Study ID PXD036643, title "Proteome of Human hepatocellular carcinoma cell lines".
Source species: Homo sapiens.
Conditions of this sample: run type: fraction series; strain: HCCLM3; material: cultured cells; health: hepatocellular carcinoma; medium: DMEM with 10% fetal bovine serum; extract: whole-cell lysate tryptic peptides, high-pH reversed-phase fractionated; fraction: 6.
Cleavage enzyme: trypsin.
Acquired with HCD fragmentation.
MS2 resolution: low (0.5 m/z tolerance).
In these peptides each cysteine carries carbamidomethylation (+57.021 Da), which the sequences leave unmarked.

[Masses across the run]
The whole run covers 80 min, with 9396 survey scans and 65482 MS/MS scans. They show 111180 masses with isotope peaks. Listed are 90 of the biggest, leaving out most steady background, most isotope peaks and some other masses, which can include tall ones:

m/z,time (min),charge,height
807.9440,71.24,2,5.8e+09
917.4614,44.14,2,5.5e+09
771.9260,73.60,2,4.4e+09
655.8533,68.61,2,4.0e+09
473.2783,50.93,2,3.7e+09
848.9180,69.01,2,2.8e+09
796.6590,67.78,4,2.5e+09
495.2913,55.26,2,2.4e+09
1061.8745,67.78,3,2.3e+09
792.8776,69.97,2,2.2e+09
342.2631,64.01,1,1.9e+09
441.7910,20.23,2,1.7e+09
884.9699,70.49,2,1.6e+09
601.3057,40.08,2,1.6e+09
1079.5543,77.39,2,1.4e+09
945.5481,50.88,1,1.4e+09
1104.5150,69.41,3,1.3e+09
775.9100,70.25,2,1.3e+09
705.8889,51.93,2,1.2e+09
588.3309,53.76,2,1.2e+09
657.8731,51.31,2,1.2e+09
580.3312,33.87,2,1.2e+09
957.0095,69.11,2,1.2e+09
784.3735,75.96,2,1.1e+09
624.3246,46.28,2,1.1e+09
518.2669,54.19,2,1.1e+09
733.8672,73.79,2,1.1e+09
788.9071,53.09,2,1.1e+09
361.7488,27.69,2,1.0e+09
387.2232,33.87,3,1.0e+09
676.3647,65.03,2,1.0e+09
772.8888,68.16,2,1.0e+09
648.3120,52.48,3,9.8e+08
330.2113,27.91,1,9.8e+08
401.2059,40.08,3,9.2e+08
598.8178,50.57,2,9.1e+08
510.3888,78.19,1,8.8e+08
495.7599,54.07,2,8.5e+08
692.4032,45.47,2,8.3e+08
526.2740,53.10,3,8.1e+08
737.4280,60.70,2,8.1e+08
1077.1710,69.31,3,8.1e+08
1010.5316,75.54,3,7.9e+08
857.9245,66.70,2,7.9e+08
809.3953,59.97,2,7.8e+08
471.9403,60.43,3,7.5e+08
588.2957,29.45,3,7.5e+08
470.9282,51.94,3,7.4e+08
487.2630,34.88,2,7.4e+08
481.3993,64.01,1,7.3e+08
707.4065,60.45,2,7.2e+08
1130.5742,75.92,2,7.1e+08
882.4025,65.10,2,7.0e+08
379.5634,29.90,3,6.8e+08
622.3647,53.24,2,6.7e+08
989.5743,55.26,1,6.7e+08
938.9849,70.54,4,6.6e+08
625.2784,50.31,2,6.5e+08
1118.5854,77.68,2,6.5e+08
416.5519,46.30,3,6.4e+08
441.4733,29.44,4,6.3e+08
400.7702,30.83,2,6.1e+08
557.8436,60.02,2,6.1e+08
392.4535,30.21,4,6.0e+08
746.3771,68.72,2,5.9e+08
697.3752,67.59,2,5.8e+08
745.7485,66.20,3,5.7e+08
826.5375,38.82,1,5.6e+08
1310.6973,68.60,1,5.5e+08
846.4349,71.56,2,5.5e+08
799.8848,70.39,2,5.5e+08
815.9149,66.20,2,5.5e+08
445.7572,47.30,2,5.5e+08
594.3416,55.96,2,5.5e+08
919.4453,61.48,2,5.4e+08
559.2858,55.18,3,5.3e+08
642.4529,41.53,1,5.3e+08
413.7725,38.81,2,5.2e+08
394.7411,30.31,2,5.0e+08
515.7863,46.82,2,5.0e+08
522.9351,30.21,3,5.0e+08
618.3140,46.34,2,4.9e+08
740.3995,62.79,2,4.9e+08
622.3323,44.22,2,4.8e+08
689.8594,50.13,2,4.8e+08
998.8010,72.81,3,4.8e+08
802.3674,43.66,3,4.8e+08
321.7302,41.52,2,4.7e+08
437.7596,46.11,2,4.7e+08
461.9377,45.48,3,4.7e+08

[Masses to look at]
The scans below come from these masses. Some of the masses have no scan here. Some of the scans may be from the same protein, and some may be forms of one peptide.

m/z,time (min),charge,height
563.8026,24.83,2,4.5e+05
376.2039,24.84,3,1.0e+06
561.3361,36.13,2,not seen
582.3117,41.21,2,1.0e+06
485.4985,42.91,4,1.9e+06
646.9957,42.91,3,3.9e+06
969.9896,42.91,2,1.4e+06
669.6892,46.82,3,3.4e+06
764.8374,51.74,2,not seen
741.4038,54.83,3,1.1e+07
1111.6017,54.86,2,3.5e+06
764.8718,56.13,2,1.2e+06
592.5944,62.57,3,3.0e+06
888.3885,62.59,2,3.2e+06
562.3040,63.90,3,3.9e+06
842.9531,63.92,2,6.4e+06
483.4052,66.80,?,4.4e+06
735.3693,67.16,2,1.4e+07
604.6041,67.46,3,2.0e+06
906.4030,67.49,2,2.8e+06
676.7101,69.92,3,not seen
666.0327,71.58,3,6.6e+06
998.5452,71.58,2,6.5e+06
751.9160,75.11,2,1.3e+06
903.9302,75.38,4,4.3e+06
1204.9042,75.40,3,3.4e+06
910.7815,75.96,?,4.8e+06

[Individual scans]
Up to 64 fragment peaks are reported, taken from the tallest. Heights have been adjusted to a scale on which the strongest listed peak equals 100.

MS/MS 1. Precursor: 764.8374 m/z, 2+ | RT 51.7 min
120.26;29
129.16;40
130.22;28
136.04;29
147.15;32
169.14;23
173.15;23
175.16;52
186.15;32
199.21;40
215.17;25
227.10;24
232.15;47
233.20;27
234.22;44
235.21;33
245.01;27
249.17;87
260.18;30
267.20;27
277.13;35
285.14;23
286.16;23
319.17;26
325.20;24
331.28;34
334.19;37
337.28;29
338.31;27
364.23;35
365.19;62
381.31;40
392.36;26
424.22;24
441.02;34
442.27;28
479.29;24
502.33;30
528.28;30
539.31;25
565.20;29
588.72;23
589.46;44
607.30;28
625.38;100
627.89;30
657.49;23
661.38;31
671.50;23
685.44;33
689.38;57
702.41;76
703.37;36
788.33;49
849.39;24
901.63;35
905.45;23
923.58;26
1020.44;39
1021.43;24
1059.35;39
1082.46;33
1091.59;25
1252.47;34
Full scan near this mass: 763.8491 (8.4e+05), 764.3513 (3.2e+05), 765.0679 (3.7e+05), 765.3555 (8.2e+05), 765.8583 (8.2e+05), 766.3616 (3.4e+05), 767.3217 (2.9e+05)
Ranking:
* FEGLCCHPFFSK 0.99
Peaks accounted for: 625.38 y5; 249.17 a2; 234.22 y2; 129.16 y1-H2O; 381.31 y3; 334.19 b3; 277.13 b2; 1252.47 y10; 1082.46 y8; 147.15 y1; 528.28 y4; 260.18 b2-NH3; 607.30 b5; 905.45 y7-NH3

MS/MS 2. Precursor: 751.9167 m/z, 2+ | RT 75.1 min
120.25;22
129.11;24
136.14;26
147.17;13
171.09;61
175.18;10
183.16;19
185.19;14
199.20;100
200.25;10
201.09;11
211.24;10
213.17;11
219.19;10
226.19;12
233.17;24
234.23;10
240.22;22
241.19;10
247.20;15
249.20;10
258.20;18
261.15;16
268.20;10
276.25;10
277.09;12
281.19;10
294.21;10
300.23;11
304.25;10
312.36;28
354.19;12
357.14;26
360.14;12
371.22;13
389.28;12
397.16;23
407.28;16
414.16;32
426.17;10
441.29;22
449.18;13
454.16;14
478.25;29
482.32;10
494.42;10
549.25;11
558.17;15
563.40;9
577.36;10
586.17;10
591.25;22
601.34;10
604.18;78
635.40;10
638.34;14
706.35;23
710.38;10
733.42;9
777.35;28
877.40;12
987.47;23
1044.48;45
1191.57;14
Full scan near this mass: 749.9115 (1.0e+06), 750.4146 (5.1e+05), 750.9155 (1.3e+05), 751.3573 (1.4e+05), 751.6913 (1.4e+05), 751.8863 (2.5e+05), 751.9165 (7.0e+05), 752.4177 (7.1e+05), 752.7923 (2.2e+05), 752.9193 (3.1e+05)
Ranking:
* VVLFGPIADIAMEK 0.99
Peaks accounted for: 199.20 b2; 171.09 a2; 1044.48 y10; 478.25 y4; 777.35 y7; 312.36 b3; 129.11 y1-H2O; 706.35 y6; 987.47 y9; 120.25 imm. F; 591.25 y5; 441.29 b4-H2O; 258.20 y2-H2O; 407.28 y3; 1191.57 y11; 147.17 y1; 389.28 y7²⁺ or y3-H2O; 494.42 y9²⁺; 294.21 b3-H2O; 276.25 y2

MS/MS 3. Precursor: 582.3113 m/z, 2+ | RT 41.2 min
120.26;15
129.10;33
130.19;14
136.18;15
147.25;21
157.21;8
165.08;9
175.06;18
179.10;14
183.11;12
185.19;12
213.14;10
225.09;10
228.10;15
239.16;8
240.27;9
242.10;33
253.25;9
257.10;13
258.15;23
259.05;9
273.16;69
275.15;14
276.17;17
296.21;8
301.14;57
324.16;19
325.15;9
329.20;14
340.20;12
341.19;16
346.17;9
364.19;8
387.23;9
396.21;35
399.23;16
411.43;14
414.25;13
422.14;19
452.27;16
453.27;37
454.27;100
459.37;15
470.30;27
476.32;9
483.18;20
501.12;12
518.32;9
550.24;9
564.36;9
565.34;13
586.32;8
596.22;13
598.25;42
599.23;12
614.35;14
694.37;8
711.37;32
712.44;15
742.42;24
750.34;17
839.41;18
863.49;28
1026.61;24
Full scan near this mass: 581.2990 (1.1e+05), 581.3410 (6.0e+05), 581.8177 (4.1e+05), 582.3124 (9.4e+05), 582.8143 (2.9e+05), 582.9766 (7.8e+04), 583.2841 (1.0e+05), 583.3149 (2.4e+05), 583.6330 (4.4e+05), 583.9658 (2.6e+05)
Ranking:
* HYLSLQFQK 0.99
Peaks accounted for: 273.16 a2; 301.14 b2; 396.21 b3-H2O; 129.10 y1-H2O; 863.49 y7; 742.42 b6; 1026.61 y8; 258.15 y2-NH3; 147.25 y1; 483.18 b4-H2O; 422.14 y3; 750.34 y6; 136.18 imm. Y; 614.35 b5; 275.15 y2; 414.25 b3; 550.24 y4

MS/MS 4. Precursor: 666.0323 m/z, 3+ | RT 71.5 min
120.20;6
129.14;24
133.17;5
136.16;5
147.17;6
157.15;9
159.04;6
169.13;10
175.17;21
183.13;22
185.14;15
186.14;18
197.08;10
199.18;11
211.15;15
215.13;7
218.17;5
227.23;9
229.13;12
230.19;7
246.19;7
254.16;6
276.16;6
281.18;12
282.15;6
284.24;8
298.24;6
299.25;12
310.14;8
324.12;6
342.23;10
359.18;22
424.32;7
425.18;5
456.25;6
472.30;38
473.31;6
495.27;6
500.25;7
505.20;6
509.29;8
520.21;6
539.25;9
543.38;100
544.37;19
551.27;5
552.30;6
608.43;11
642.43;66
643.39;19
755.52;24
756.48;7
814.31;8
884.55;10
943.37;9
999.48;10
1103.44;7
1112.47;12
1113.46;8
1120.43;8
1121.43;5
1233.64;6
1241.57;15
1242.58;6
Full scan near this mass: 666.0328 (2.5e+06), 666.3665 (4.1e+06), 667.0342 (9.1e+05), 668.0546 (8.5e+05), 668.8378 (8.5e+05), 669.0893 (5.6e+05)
Ranking:
* GKLPIVNDCDELVAIIAR 0.99
Peaks accounted for: 543.38 y5; 642.43 y6; 472.30 y4; 755.52 y7; 359.18 y3; 175.17 y1; 643.39 y6 isotope; 544.37 y5 isotope; 186.14 b2; 1241.57 b11; 229.13 y2-NH3; 299.25 b3; 1112.47 b10; 281.18 b3-H2O; 608.43 b6; 884.55 y8; 999.48 y9; 169.13 b2-NH3; 342.23 y3-NH3; 157.15 y1-H2O; 509.29 b5; 1113.46 b10 isotope; 246.19 y2; 756.48 y7 isotope; 500.25 y9²⁺; 1242.58 b11 isotope; 473.31 y4 isotope

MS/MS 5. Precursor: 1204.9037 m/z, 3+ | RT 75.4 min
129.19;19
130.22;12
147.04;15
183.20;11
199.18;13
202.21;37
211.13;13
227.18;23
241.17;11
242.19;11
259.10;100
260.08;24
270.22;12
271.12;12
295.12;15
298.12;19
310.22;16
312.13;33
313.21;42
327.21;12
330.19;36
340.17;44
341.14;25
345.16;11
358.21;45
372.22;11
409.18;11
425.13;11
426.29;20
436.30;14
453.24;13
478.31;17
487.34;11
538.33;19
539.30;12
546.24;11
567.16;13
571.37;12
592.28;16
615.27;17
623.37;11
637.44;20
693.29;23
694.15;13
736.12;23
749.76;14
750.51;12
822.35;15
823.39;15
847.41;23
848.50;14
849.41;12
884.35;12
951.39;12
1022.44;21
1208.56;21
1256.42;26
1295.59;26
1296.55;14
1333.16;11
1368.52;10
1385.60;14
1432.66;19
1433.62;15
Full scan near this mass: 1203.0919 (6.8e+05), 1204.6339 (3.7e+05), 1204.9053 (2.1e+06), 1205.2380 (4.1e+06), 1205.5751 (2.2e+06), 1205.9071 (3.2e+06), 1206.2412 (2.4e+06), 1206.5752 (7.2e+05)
Ranking:
* SNGVLPELFQCHGTADELVLHSWAEETNSMLK 0.90
Peaks accounted for: 259.10 b3; 358.21 b4; 340.17 b4-H2O; 202.21 b2; 330.19 a4; 1295.59 y11; 693.29 y6; 1208.56 y10; 1022.44 y9; 1432.66 y12; 129.19 y1-H2O; 478.31 y4; 592.28 y5; 822.35 y7; 147.04 y1; 1433.62 y12 isotope; 1296.55 y11 isotope; 694.15 y6 isotope; 453.24 b5-H2O; 951.39 y8; 241.17 b3-H2O

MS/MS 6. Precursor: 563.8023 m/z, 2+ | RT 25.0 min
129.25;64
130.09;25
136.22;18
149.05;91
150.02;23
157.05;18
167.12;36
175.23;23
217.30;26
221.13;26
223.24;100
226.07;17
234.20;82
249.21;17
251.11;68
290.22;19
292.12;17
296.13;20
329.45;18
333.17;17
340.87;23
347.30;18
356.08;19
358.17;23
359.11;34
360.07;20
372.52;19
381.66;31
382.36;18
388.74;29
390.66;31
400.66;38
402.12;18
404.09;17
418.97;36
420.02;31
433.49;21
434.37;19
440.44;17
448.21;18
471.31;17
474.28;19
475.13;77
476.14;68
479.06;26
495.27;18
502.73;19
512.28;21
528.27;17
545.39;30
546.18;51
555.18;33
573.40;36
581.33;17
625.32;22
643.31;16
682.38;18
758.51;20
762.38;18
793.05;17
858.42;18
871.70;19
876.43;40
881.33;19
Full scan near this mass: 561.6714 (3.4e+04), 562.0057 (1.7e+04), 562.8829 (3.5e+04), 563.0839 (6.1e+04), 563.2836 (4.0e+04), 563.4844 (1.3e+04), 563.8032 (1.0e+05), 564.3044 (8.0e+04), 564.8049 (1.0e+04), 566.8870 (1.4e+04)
Ranking:
* HLGHTFSLSK 0.99
Peaks accounted for: 223.24 a2; 234.20 y2; 251.11 b2; 546.18 b5; 876.43 y8; 555.18 prec-H2O²⁺; 390.66 b7²⁺; 290.22 b3-H2O; 347.30 y3; 762.38 b7-H2O; 858.42 y8-H2O; 682.38 y6; 495.27 y9²⁺; 581.33 y5; 528.27 b5-H2O

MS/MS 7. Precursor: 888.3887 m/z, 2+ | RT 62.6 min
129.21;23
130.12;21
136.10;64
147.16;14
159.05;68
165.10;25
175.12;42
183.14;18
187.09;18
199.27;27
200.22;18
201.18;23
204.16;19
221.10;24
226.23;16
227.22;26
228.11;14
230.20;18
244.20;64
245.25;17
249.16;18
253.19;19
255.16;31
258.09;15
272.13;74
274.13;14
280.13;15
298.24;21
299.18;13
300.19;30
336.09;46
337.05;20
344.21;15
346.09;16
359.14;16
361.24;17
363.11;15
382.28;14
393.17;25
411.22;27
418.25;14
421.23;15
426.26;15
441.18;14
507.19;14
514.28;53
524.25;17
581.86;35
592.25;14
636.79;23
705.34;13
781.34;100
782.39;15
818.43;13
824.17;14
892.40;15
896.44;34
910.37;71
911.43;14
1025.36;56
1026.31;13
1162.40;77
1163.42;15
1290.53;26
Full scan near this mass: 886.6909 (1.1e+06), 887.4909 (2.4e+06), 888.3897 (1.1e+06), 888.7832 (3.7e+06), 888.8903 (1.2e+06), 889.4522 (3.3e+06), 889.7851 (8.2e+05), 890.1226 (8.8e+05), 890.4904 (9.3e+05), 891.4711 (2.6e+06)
Ranking:
* WLWQHDEPCYWR 0.99
Peaks accounted for: 781.34 y5; 1162.40 y8; 272.13 a2; 910.37 y6; 136.10 imm. Y; 1025.36 y7; 175.12 y1; 581.86 y8²⁺; 300.19 b2; 1290.53 y9; 361.24 y2; 524.25 y3; 1163.42 y8 isotope; 344.21 y2-NH3; 782.39 y5 isotope; 892.40 y6-H2O; 507.19 y3-NH3; 911.43 y6 isotope; 1026.31 y7 isotope

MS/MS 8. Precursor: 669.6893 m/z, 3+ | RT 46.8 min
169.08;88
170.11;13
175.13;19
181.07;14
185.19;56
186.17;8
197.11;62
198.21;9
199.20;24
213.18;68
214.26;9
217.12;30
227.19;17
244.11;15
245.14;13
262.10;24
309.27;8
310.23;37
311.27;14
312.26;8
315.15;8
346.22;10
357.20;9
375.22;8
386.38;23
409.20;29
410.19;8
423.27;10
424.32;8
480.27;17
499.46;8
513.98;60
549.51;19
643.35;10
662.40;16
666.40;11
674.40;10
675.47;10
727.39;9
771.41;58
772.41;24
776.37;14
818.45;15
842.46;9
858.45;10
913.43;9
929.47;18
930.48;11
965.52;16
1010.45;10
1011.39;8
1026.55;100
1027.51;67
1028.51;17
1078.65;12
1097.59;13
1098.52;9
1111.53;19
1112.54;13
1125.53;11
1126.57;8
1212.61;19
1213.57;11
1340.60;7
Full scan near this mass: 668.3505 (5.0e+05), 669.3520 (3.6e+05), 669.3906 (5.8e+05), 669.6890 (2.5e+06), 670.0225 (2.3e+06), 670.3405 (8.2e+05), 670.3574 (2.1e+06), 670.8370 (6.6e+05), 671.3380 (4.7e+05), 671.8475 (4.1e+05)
Ranking:
* LMPVILQDAPSAPGHAPHR 0.99
Peaks accounted for: 1026.55 y10; 1027.51 y10 isotope; 513.98 y10²⁺; 771.41 y7; 217.12 a2; 409.20 y3; 772.41 y7 isotope; 386.38 y7²⁺; 175.13 y1; 549.51 y11²⁺; 1212.61 y12; 929.47 y9; 480.27 y4; 227.19 b2-H2O; 1097.59 y11; 1078.65 b10; 930.48 y9 isotope; 1213.57 y12 isotope; 423.27 b4-H2O; 674.40 y6; 842.46 y8; 727.39 y14²⁺; 1098.52 y11 isotope; 309.27 y5²⁺; 410.19 y3 isotope; 1340.60 y13

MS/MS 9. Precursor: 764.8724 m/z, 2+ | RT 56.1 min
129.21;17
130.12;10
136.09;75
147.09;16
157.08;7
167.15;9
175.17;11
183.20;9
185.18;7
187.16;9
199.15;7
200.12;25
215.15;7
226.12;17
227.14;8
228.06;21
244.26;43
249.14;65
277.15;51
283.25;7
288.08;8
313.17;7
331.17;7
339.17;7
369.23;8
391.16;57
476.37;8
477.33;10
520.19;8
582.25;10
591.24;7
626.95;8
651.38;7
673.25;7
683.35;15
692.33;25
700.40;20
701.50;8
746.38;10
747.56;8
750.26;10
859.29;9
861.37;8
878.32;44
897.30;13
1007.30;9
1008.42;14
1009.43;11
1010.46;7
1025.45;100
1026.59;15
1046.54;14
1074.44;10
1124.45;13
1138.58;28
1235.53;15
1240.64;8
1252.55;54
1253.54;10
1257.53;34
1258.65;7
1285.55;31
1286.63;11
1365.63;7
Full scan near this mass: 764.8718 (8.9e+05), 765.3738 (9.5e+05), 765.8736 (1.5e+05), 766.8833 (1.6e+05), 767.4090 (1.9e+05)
Ranking:
* YLNIFGESQPNPK + a sodium ion in place of a proton (+21.982 Da) (site open) 0.90
Peaks accounted for: 1025.45 y9; 249.14 a2; 391.16 b3; 1252.55 y11; 277.15 b2; 878.32 y8; 244.26 y2; 1257.53 a11; 1285.55 b11; 1138.58 y10; 226.12 y2-H2O; 147.09 y1; 1026.59 y9 isotope; 1235.53 y11-NH3; 683.35 y12²⁺; 1008.42 y9-NH3; 1286.63 b11 isotope; 1009.43 y9-NH3 isotope; 1074.44 b9; 1253.54 y11 isotope; 859.29 b7; 861.37 y8-NH3; 626.95 y11²⁺; 651.38 b5

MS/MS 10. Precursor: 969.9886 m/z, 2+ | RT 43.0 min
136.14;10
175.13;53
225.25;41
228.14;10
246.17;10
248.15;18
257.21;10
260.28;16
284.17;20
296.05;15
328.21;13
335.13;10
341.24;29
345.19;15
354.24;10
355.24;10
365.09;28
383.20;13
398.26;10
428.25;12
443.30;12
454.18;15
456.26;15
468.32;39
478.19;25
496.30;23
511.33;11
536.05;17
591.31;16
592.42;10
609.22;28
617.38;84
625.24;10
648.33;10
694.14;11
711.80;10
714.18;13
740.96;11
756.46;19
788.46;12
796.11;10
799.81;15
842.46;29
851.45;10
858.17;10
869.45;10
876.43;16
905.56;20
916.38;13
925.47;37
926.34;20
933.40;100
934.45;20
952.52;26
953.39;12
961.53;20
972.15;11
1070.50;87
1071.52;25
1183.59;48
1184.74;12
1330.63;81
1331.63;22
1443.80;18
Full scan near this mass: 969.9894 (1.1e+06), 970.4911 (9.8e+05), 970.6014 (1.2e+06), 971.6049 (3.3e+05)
Ranking:
* HSASLIFLHGSGDSGQGLR 0.99
Peaks accounted for: 933.40 y10; 1070.50 y11; 617.38 y6; 1330.63 y13; 175.13 y1; 1183.59 y12; 225.25 b2; 468.32 a5; 365.09 b4-H2O; 609.22 b6; 1071.52 y11 isotope; 478.19 b5-H2O; 496.30 b5; 1331.63 y13 isotope; 934.45 y10 isotope; 756.46 b7; 1443.80 y14; 536.05 y11²⁺; 876.43 y9; 591.31 b6-H2O; 456.26 y4-NH3; 296.05 b3; 345.19 y3; 383.20 b4; 328.21 y3-NH3; 916.38 y10-NH3; 1184.74 y12 isotope; 869.45 b8; 858.17 y17²⁺; 851.45 b8-H2O; 355.24 a4

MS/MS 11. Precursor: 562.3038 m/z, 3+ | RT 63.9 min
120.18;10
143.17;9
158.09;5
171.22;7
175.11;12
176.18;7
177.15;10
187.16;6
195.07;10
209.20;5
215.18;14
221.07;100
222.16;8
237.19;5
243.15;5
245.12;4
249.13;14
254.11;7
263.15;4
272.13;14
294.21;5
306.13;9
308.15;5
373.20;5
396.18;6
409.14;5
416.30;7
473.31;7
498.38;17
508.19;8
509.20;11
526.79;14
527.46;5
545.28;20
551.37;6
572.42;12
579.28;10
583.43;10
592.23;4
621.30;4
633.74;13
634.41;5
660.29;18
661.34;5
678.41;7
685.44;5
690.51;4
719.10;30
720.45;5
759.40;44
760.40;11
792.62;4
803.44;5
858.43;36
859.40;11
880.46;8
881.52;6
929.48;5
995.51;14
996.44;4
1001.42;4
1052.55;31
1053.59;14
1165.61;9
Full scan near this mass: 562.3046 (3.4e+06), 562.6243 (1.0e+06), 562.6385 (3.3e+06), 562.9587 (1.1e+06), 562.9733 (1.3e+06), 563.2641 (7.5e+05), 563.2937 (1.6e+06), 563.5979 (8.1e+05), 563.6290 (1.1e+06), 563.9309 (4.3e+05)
Ranking:
* TFGLTLGHVVDEIQR 0.99
Peaks accounted for: 221.07 a2; 759.40 y6; 858.43 y7; 1052.55 y9; 719.10 y13²⁺; 545.28 y4; 660.29 y5; 498.38 y8²⁺; 249.13 b2; 1053.59 y9 isotope; 995.51 y8; 526.79 y9²⁺; 633.74 y11²⁺; 175.11 y1; 760.40 y6 isotope; 859.40 y7 isotope; 583.43 y10²⁺; 120.18 imm. F; 306.13 b3; 1165.61 y10; 416.30 y3; 158.09 y1-NH3; 661.34 y5 isotope; 792.62 y14²⁺; 996.44 y8 isotope

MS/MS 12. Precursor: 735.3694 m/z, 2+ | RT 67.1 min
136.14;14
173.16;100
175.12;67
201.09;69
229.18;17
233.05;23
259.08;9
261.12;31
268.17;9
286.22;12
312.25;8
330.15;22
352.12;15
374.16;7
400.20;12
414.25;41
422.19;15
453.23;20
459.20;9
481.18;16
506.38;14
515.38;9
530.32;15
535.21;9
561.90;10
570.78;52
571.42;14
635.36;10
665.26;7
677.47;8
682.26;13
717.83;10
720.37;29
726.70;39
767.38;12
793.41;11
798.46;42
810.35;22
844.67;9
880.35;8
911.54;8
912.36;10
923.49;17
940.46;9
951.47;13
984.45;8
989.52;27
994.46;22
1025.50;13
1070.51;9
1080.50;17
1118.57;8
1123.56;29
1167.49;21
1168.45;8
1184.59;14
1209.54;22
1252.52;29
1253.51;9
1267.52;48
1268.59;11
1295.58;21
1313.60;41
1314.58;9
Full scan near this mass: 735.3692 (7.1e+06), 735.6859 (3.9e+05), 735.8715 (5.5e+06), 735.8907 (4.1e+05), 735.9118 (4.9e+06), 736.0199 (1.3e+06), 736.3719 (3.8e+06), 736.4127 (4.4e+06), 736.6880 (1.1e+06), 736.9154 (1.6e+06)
Ranking:
* SLEEAIQFINQR with a sodium ion in place of a proton (+21.982 Da) (unlocalised) 0.90
Peaks accounted for: 173.16 a2; 201.09 b2; 175.12 y1; 726.70 prec-H2O²⁺; 1252.52 y10-NH3; 989.52 y8; 1295.58 b11; 1167.49 b10; 453.23 a4; 481.18 b4; 530.32 y4; 352.12 b3; 1025.50 a9; 400.20 y3-NH3; 286.22 y2-NH3; 793.41 b7; 635.36 y10²⁺; 940.46 b8; 1253.51 y10-NH3 isotope; 1118.57 y9; 677.47 y5; 1168.45 b10 isotope; 665.26 b6

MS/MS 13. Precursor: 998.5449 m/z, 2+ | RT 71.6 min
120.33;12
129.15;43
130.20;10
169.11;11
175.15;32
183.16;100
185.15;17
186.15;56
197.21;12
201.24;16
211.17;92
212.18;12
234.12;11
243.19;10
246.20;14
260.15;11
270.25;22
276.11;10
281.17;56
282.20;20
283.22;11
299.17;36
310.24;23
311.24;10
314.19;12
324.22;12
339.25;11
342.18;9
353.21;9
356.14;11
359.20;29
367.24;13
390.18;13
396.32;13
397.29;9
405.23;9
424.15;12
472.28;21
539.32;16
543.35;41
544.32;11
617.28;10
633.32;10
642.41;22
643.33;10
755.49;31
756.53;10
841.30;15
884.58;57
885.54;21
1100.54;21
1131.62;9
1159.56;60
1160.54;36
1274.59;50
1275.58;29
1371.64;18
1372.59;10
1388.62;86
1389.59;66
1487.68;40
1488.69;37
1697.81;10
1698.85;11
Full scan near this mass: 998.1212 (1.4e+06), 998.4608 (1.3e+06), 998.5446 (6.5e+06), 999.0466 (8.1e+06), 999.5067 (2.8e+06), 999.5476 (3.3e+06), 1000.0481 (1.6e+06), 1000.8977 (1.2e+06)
Same neutral mass as scan 4, in a different charge state and at about the same time. Shared peaks include that scan's y1, y2, y3, y4, y5, y6, y7 and y8.
Ranking:
* GKLPIVNDCDELVAIIAR 0.99
Peaks accounted for: 1388.62 y12; 1389.59 y12 isotope; 1159.56 y10; 884.58 y8; 186.15 b2; 281.17 b3-H2O; 1274.59 y11; 543.35 y5; 1487.68 y13; 1488.69 y13 isotope; 299.17 b3; 1160.54 y10 isotope; 175.15 y1; 755.49 y7; 1275.58 y11 isotope; 359.20 y3; 642.41 y6; 472.28 y4; 885.54 y8 isotope; 1371.64 y12-NH3; 246.20 y2; 396.32 b4; 544.32 y5 isotope; 1698.85 y15 isotope; 169.11 b2-NH3; 643.33 y6 isotope; 1697.81 y15; 756.53 y7 isotope; 1372.59 y12-NH3 isotope; 342.18 y3-NH3

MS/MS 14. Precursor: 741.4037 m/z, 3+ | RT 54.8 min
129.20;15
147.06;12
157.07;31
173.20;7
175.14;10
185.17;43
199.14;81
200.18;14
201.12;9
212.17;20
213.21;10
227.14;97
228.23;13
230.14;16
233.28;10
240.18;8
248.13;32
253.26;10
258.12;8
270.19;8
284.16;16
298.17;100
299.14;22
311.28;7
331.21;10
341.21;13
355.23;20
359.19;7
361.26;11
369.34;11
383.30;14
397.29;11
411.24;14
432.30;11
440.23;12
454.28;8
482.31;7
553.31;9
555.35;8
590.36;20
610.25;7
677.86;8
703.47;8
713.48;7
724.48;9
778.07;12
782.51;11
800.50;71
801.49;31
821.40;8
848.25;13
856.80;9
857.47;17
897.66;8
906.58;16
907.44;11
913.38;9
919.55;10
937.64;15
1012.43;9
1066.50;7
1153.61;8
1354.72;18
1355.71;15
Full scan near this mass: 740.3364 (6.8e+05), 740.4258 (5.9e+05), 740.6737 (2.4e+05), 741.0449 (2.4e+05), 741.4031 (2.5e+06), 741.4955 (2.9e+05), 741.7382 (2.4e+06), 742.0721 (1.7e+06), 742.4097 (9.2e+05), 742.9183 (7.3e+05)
Ranking:
* ILAIVGTAESNSEHPLGTAITK 0.99
Peaks accounted for: 298.17 b3; 227.14 b2; 199.14 a2; 800.50 y8; 248.13 y2; 801.49 y8 isotope; 590.36 y6; 1354.72 y13; 906.58 y18²⁺; 230.14 y2-H2O; 937.64 y9; 1355.71 y13 isotope; 411.24 b4; 383.30 a4; 778.07 y15²⁺; 147.06 y1; 432.30 y4; 361.26 y3; 782.51 y8-H2O; 919.55 y9-H2O; 856.80 y17²⁺; 703.47 y7; 677.86 y13²⁺; 897.66 y18-H2O²⁺; 1153.61 y11; 270.19 a3; 1066.50 y10; 482.31 a5

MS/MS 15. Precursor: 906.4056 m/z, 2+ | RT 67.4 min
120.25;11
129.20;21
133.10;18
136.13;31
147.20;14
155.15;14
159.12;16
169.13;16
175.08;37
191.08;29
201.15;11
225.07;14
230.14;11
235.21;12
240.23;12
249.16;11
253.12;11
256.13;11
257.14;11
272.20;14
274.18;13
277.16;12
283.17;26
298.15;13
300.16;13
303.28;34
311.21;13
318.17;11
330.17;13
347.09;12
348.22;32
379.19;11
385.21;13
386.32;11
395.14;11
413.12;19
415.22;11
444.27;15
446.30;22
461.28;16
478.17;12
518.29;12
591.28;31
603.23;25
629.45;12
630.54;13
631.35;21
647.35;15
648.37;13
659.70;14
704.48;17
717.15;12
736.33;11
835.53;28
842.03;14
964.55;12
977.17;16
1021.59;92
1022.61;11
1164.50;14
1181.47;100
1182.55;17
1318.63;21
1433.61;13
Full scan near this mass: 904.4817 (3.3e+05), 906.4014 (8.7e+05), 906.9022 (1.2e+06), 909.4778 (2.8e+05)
Ranking:
* AFCDHCGEMLFGLVR 0.99
Peaks accounted for: 1181.47 y10; 1021.59 y9; 175.08 y1; 591.28 y5; 191.08 a2; 835.53 y7; 603.23 a5; 631.35 b5; 1318.63 y11; 1182.55 y10 isotope; 704.48 y6; 977.17 b8; 444.27 y4; 1164.50 y10-NH3; 274.18 y2; 1433.61 y12; 964.55 y8; 120.25 imm. F; 257.14 y2-NH3; 201.15 b2-H2O; 1022.61 y9 isotope; 256.13 y2-H2O; 379.19 b3

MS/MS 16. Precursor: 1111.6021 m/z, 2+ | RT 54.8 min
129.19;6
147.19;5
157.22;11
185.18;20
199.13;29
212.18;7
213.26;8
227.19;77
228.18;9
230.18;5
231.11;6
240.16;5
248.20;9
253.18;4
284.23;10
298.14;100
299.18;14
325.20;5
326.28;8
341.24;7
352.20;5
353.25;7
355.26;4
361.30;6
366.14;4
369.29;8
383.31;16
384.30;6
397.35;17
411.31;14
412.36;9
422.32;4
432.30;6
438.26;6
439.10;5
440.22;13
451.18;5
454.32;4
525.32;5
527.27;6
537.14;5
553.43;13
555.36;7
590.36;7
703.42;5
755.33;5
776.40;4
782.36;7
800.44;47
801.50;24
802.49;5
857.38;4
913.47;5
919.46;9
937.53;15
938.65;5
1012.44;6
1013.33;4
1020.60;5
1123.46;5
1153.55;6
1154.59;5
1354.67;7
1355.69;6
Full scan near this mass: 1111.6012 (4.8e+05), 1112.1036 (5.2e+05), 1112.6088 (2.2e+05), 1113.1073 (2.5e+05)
The same neutral mass as scan 14, at another charge and at about the same time. Recurring here: that scan's y2, y3, y4, y6, y7, y8, y11 and y13.
Ranking:
* ILAIVGTAESNSEHPLGTAITK 0.99
Peaks accounted for: 298.14 b3; 227.19 b2; 800.44 y8; 199.13 a2; 801.50 y8 isotope; 383.31 a4; 937.53 y9 or b10-H2O; 411.31 b4; 919.46 y9-H2O; 248.20 y2; 590.36 y6; 1354.67 y13; 231.11 y2-NH3; 1153.55 y11; 1355.69 y13 isotope; 361.30 y3; 129.19 y1-H2O; 432.30 y4; 703.42 y7; 147.19 y1; 230.18 y2-H2O; 1154.59 y11 isotope

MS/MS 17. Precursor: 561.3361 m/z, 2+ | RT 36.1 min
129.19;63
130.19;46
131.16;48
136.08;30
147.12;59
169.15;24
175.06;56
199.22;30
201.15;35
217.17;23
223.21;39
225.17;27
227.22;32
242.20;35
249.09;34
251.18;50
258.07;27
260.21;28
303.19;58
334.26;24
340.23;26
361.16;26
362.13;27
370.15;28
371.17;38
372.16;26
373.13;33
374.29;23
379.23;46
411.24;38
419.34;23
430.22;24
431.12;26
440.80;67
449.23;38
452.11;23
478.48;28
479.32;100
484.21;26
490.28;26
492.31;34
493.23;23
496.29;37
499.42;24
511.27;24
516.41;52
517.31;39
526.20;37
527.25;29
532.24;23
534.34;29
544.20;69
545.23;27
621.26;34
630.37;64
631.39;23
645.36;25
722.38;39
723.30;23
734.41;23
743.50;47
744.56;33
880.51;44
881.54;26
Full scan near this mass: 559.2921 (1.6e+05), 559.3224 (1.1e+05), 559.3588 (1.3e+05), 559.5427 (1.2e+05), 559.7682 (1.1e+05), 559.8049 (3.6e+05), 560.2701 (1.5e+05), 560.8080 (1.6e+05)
Ranking:
* QLEHLQLLK 0.80
* HQLVKQQLK 0.10
More than one sequence is compatible with the scan.
Peaks accounted for (first sequence): 440.80 y7²⁺; 129.19 y1-H2O; 147.12 y1; 251.18 y4²⁺; 880.51 y7; 371.17 b3; 242.20 b2; 621.26 b5; 373.13 y3; 260.21 y2; 225.17 b2-NH3; 490.28 b4-H2O; 484.21 y4-NH3; 881.54 y7 isotope; 734.41 y6-NH3

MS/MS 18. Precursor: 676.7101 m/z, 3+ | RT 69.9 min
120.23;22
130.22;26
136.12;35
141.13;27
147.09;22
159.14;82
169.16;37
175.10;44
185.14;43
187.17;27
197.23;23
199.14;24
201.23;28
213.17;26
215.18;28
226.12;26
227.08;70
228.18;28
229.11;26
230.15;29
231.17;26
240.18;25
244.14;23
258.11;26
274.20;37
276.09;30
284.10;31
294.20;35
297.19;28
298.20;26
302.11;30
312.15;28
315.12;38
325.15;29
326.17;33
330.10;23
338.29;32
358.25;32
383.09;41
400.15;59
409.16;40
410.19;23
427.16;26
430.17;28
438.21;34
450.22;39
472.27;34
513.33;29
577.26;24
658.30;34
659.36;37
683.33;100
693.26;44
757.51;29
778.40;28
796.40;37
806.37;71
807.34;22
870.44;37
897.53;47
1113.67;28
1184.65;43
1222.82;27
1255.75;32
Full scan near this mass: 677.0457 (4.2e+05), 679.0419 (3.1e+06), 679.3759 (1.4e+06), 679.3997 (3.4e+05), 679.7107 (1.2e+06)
Ranking:
* HAEAQVGLPEVTLGLLPGAR 0.99
Peaks accounted for: 683.33 y7; 806.37 b8; 400.15 y4; 897.53 y9; 175.10 y1; 693.26 b7; 409.16 b4; 796.40 y8; 513.33 y5; 778.40 y8-H2O or a8; 807.34 b8 isotope

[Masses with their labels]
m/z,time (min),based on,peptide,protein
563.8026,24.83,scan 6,HLGHTFSLSK,LARS1
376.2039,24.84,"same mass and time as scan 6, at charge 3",HLGHTFSLSK,LARS1
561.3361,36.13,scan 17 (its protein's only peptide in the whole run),QLEHLQLLK (uncertain),"RAB11FIP3, if the peptide is right (rests on one peptide)"
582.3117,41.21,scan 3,HYLSLQFQK,MAGI3
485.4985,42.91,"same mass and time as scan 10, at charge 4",HSASLIFLHGSGDSGQGLR,LYPLAL1
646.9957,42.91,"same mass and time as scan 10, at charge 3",HSASLIFLHGSGDSGQGLR,LYPLAL1
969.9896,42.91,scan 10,HSASLIFLHGSGDSGQGLR,LYPLAL1
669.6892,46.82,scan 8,LMPVILQDAPSAPGHAPHR,PRKD2
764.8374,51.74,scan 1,FEGLCCHPFFSK,CIT
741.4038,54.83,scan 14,ILAIVGTAESNSEHPLGTAITK,ATP7A
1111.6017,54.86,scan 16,ILAIVGTAESNSEHPLGTAITK,ATP7A
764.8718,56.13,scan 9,"YLNIFGESQPNPK plus a sodium ion in place of a proton (+21.982 Da), site not determined",SLC25A13
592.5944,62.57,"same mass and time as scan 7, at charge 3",WLWQHDEPCYWR,MRPS34
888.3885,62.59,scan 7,WLWQHDEPCYWR,MRPS34
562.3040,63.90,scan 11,TFGLTLGHVVDEIQR,EHHADH
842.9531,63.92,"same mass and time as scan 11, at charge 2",TFGLTLGHVVDEIQR,EHHADH
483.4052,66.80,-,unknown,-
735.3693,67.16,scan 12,SLEEAIQFINQR with a sodium ion in place of a proton (+21.982 Da) (unlocalised),ALDH3A1
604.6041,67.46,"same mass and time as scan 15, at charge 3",AFCDHCGEMLFGLVR,PRKD2
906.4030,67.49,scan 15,AFCDHCGEMLFGLVR,PRKD2
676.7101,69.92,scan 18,HAEAQVGLPEVTLGLLPGAR,EHHADH
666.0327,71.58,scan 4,GKLPIVNDCDELVAIIAR,IMPDH1
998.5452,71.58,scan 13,GKLPIVNDCDELVAIIAR,IMPDH1
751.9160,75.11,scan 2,VVLFGPIADIAMEK,TJP2
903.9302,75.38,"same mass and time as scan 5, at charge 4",SNGVLPELFQCHGTADELVLHSWAEETNSMLK,LYPLAL1
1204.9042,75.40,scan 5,SNGVLPELFQCHGTADELVLHSWAEETNSMLK,LYPLAL1
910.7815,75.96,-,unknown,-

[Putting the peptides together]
- Scans 5 and 10: 2 peptides of Lysophospholipase-like protein 1 (LYPLAL1, Q5VWZ2). These scans cover residues 20-38 and 164-195 of its 237 residues.
- Scans 8 and 15: 2 peptides of Serine/threonine-protein kinase D2 (PRKD2, Q9BZL6). These scans cover residues 150-164 and 508-526 of its 878 residues.
- Scans 11 and 18: 2 peptides of Peroxisomal bifunctional enzyme (EHHADH, Q08426). These scans cover residues 71-85 and 115-134 of its 723 residues.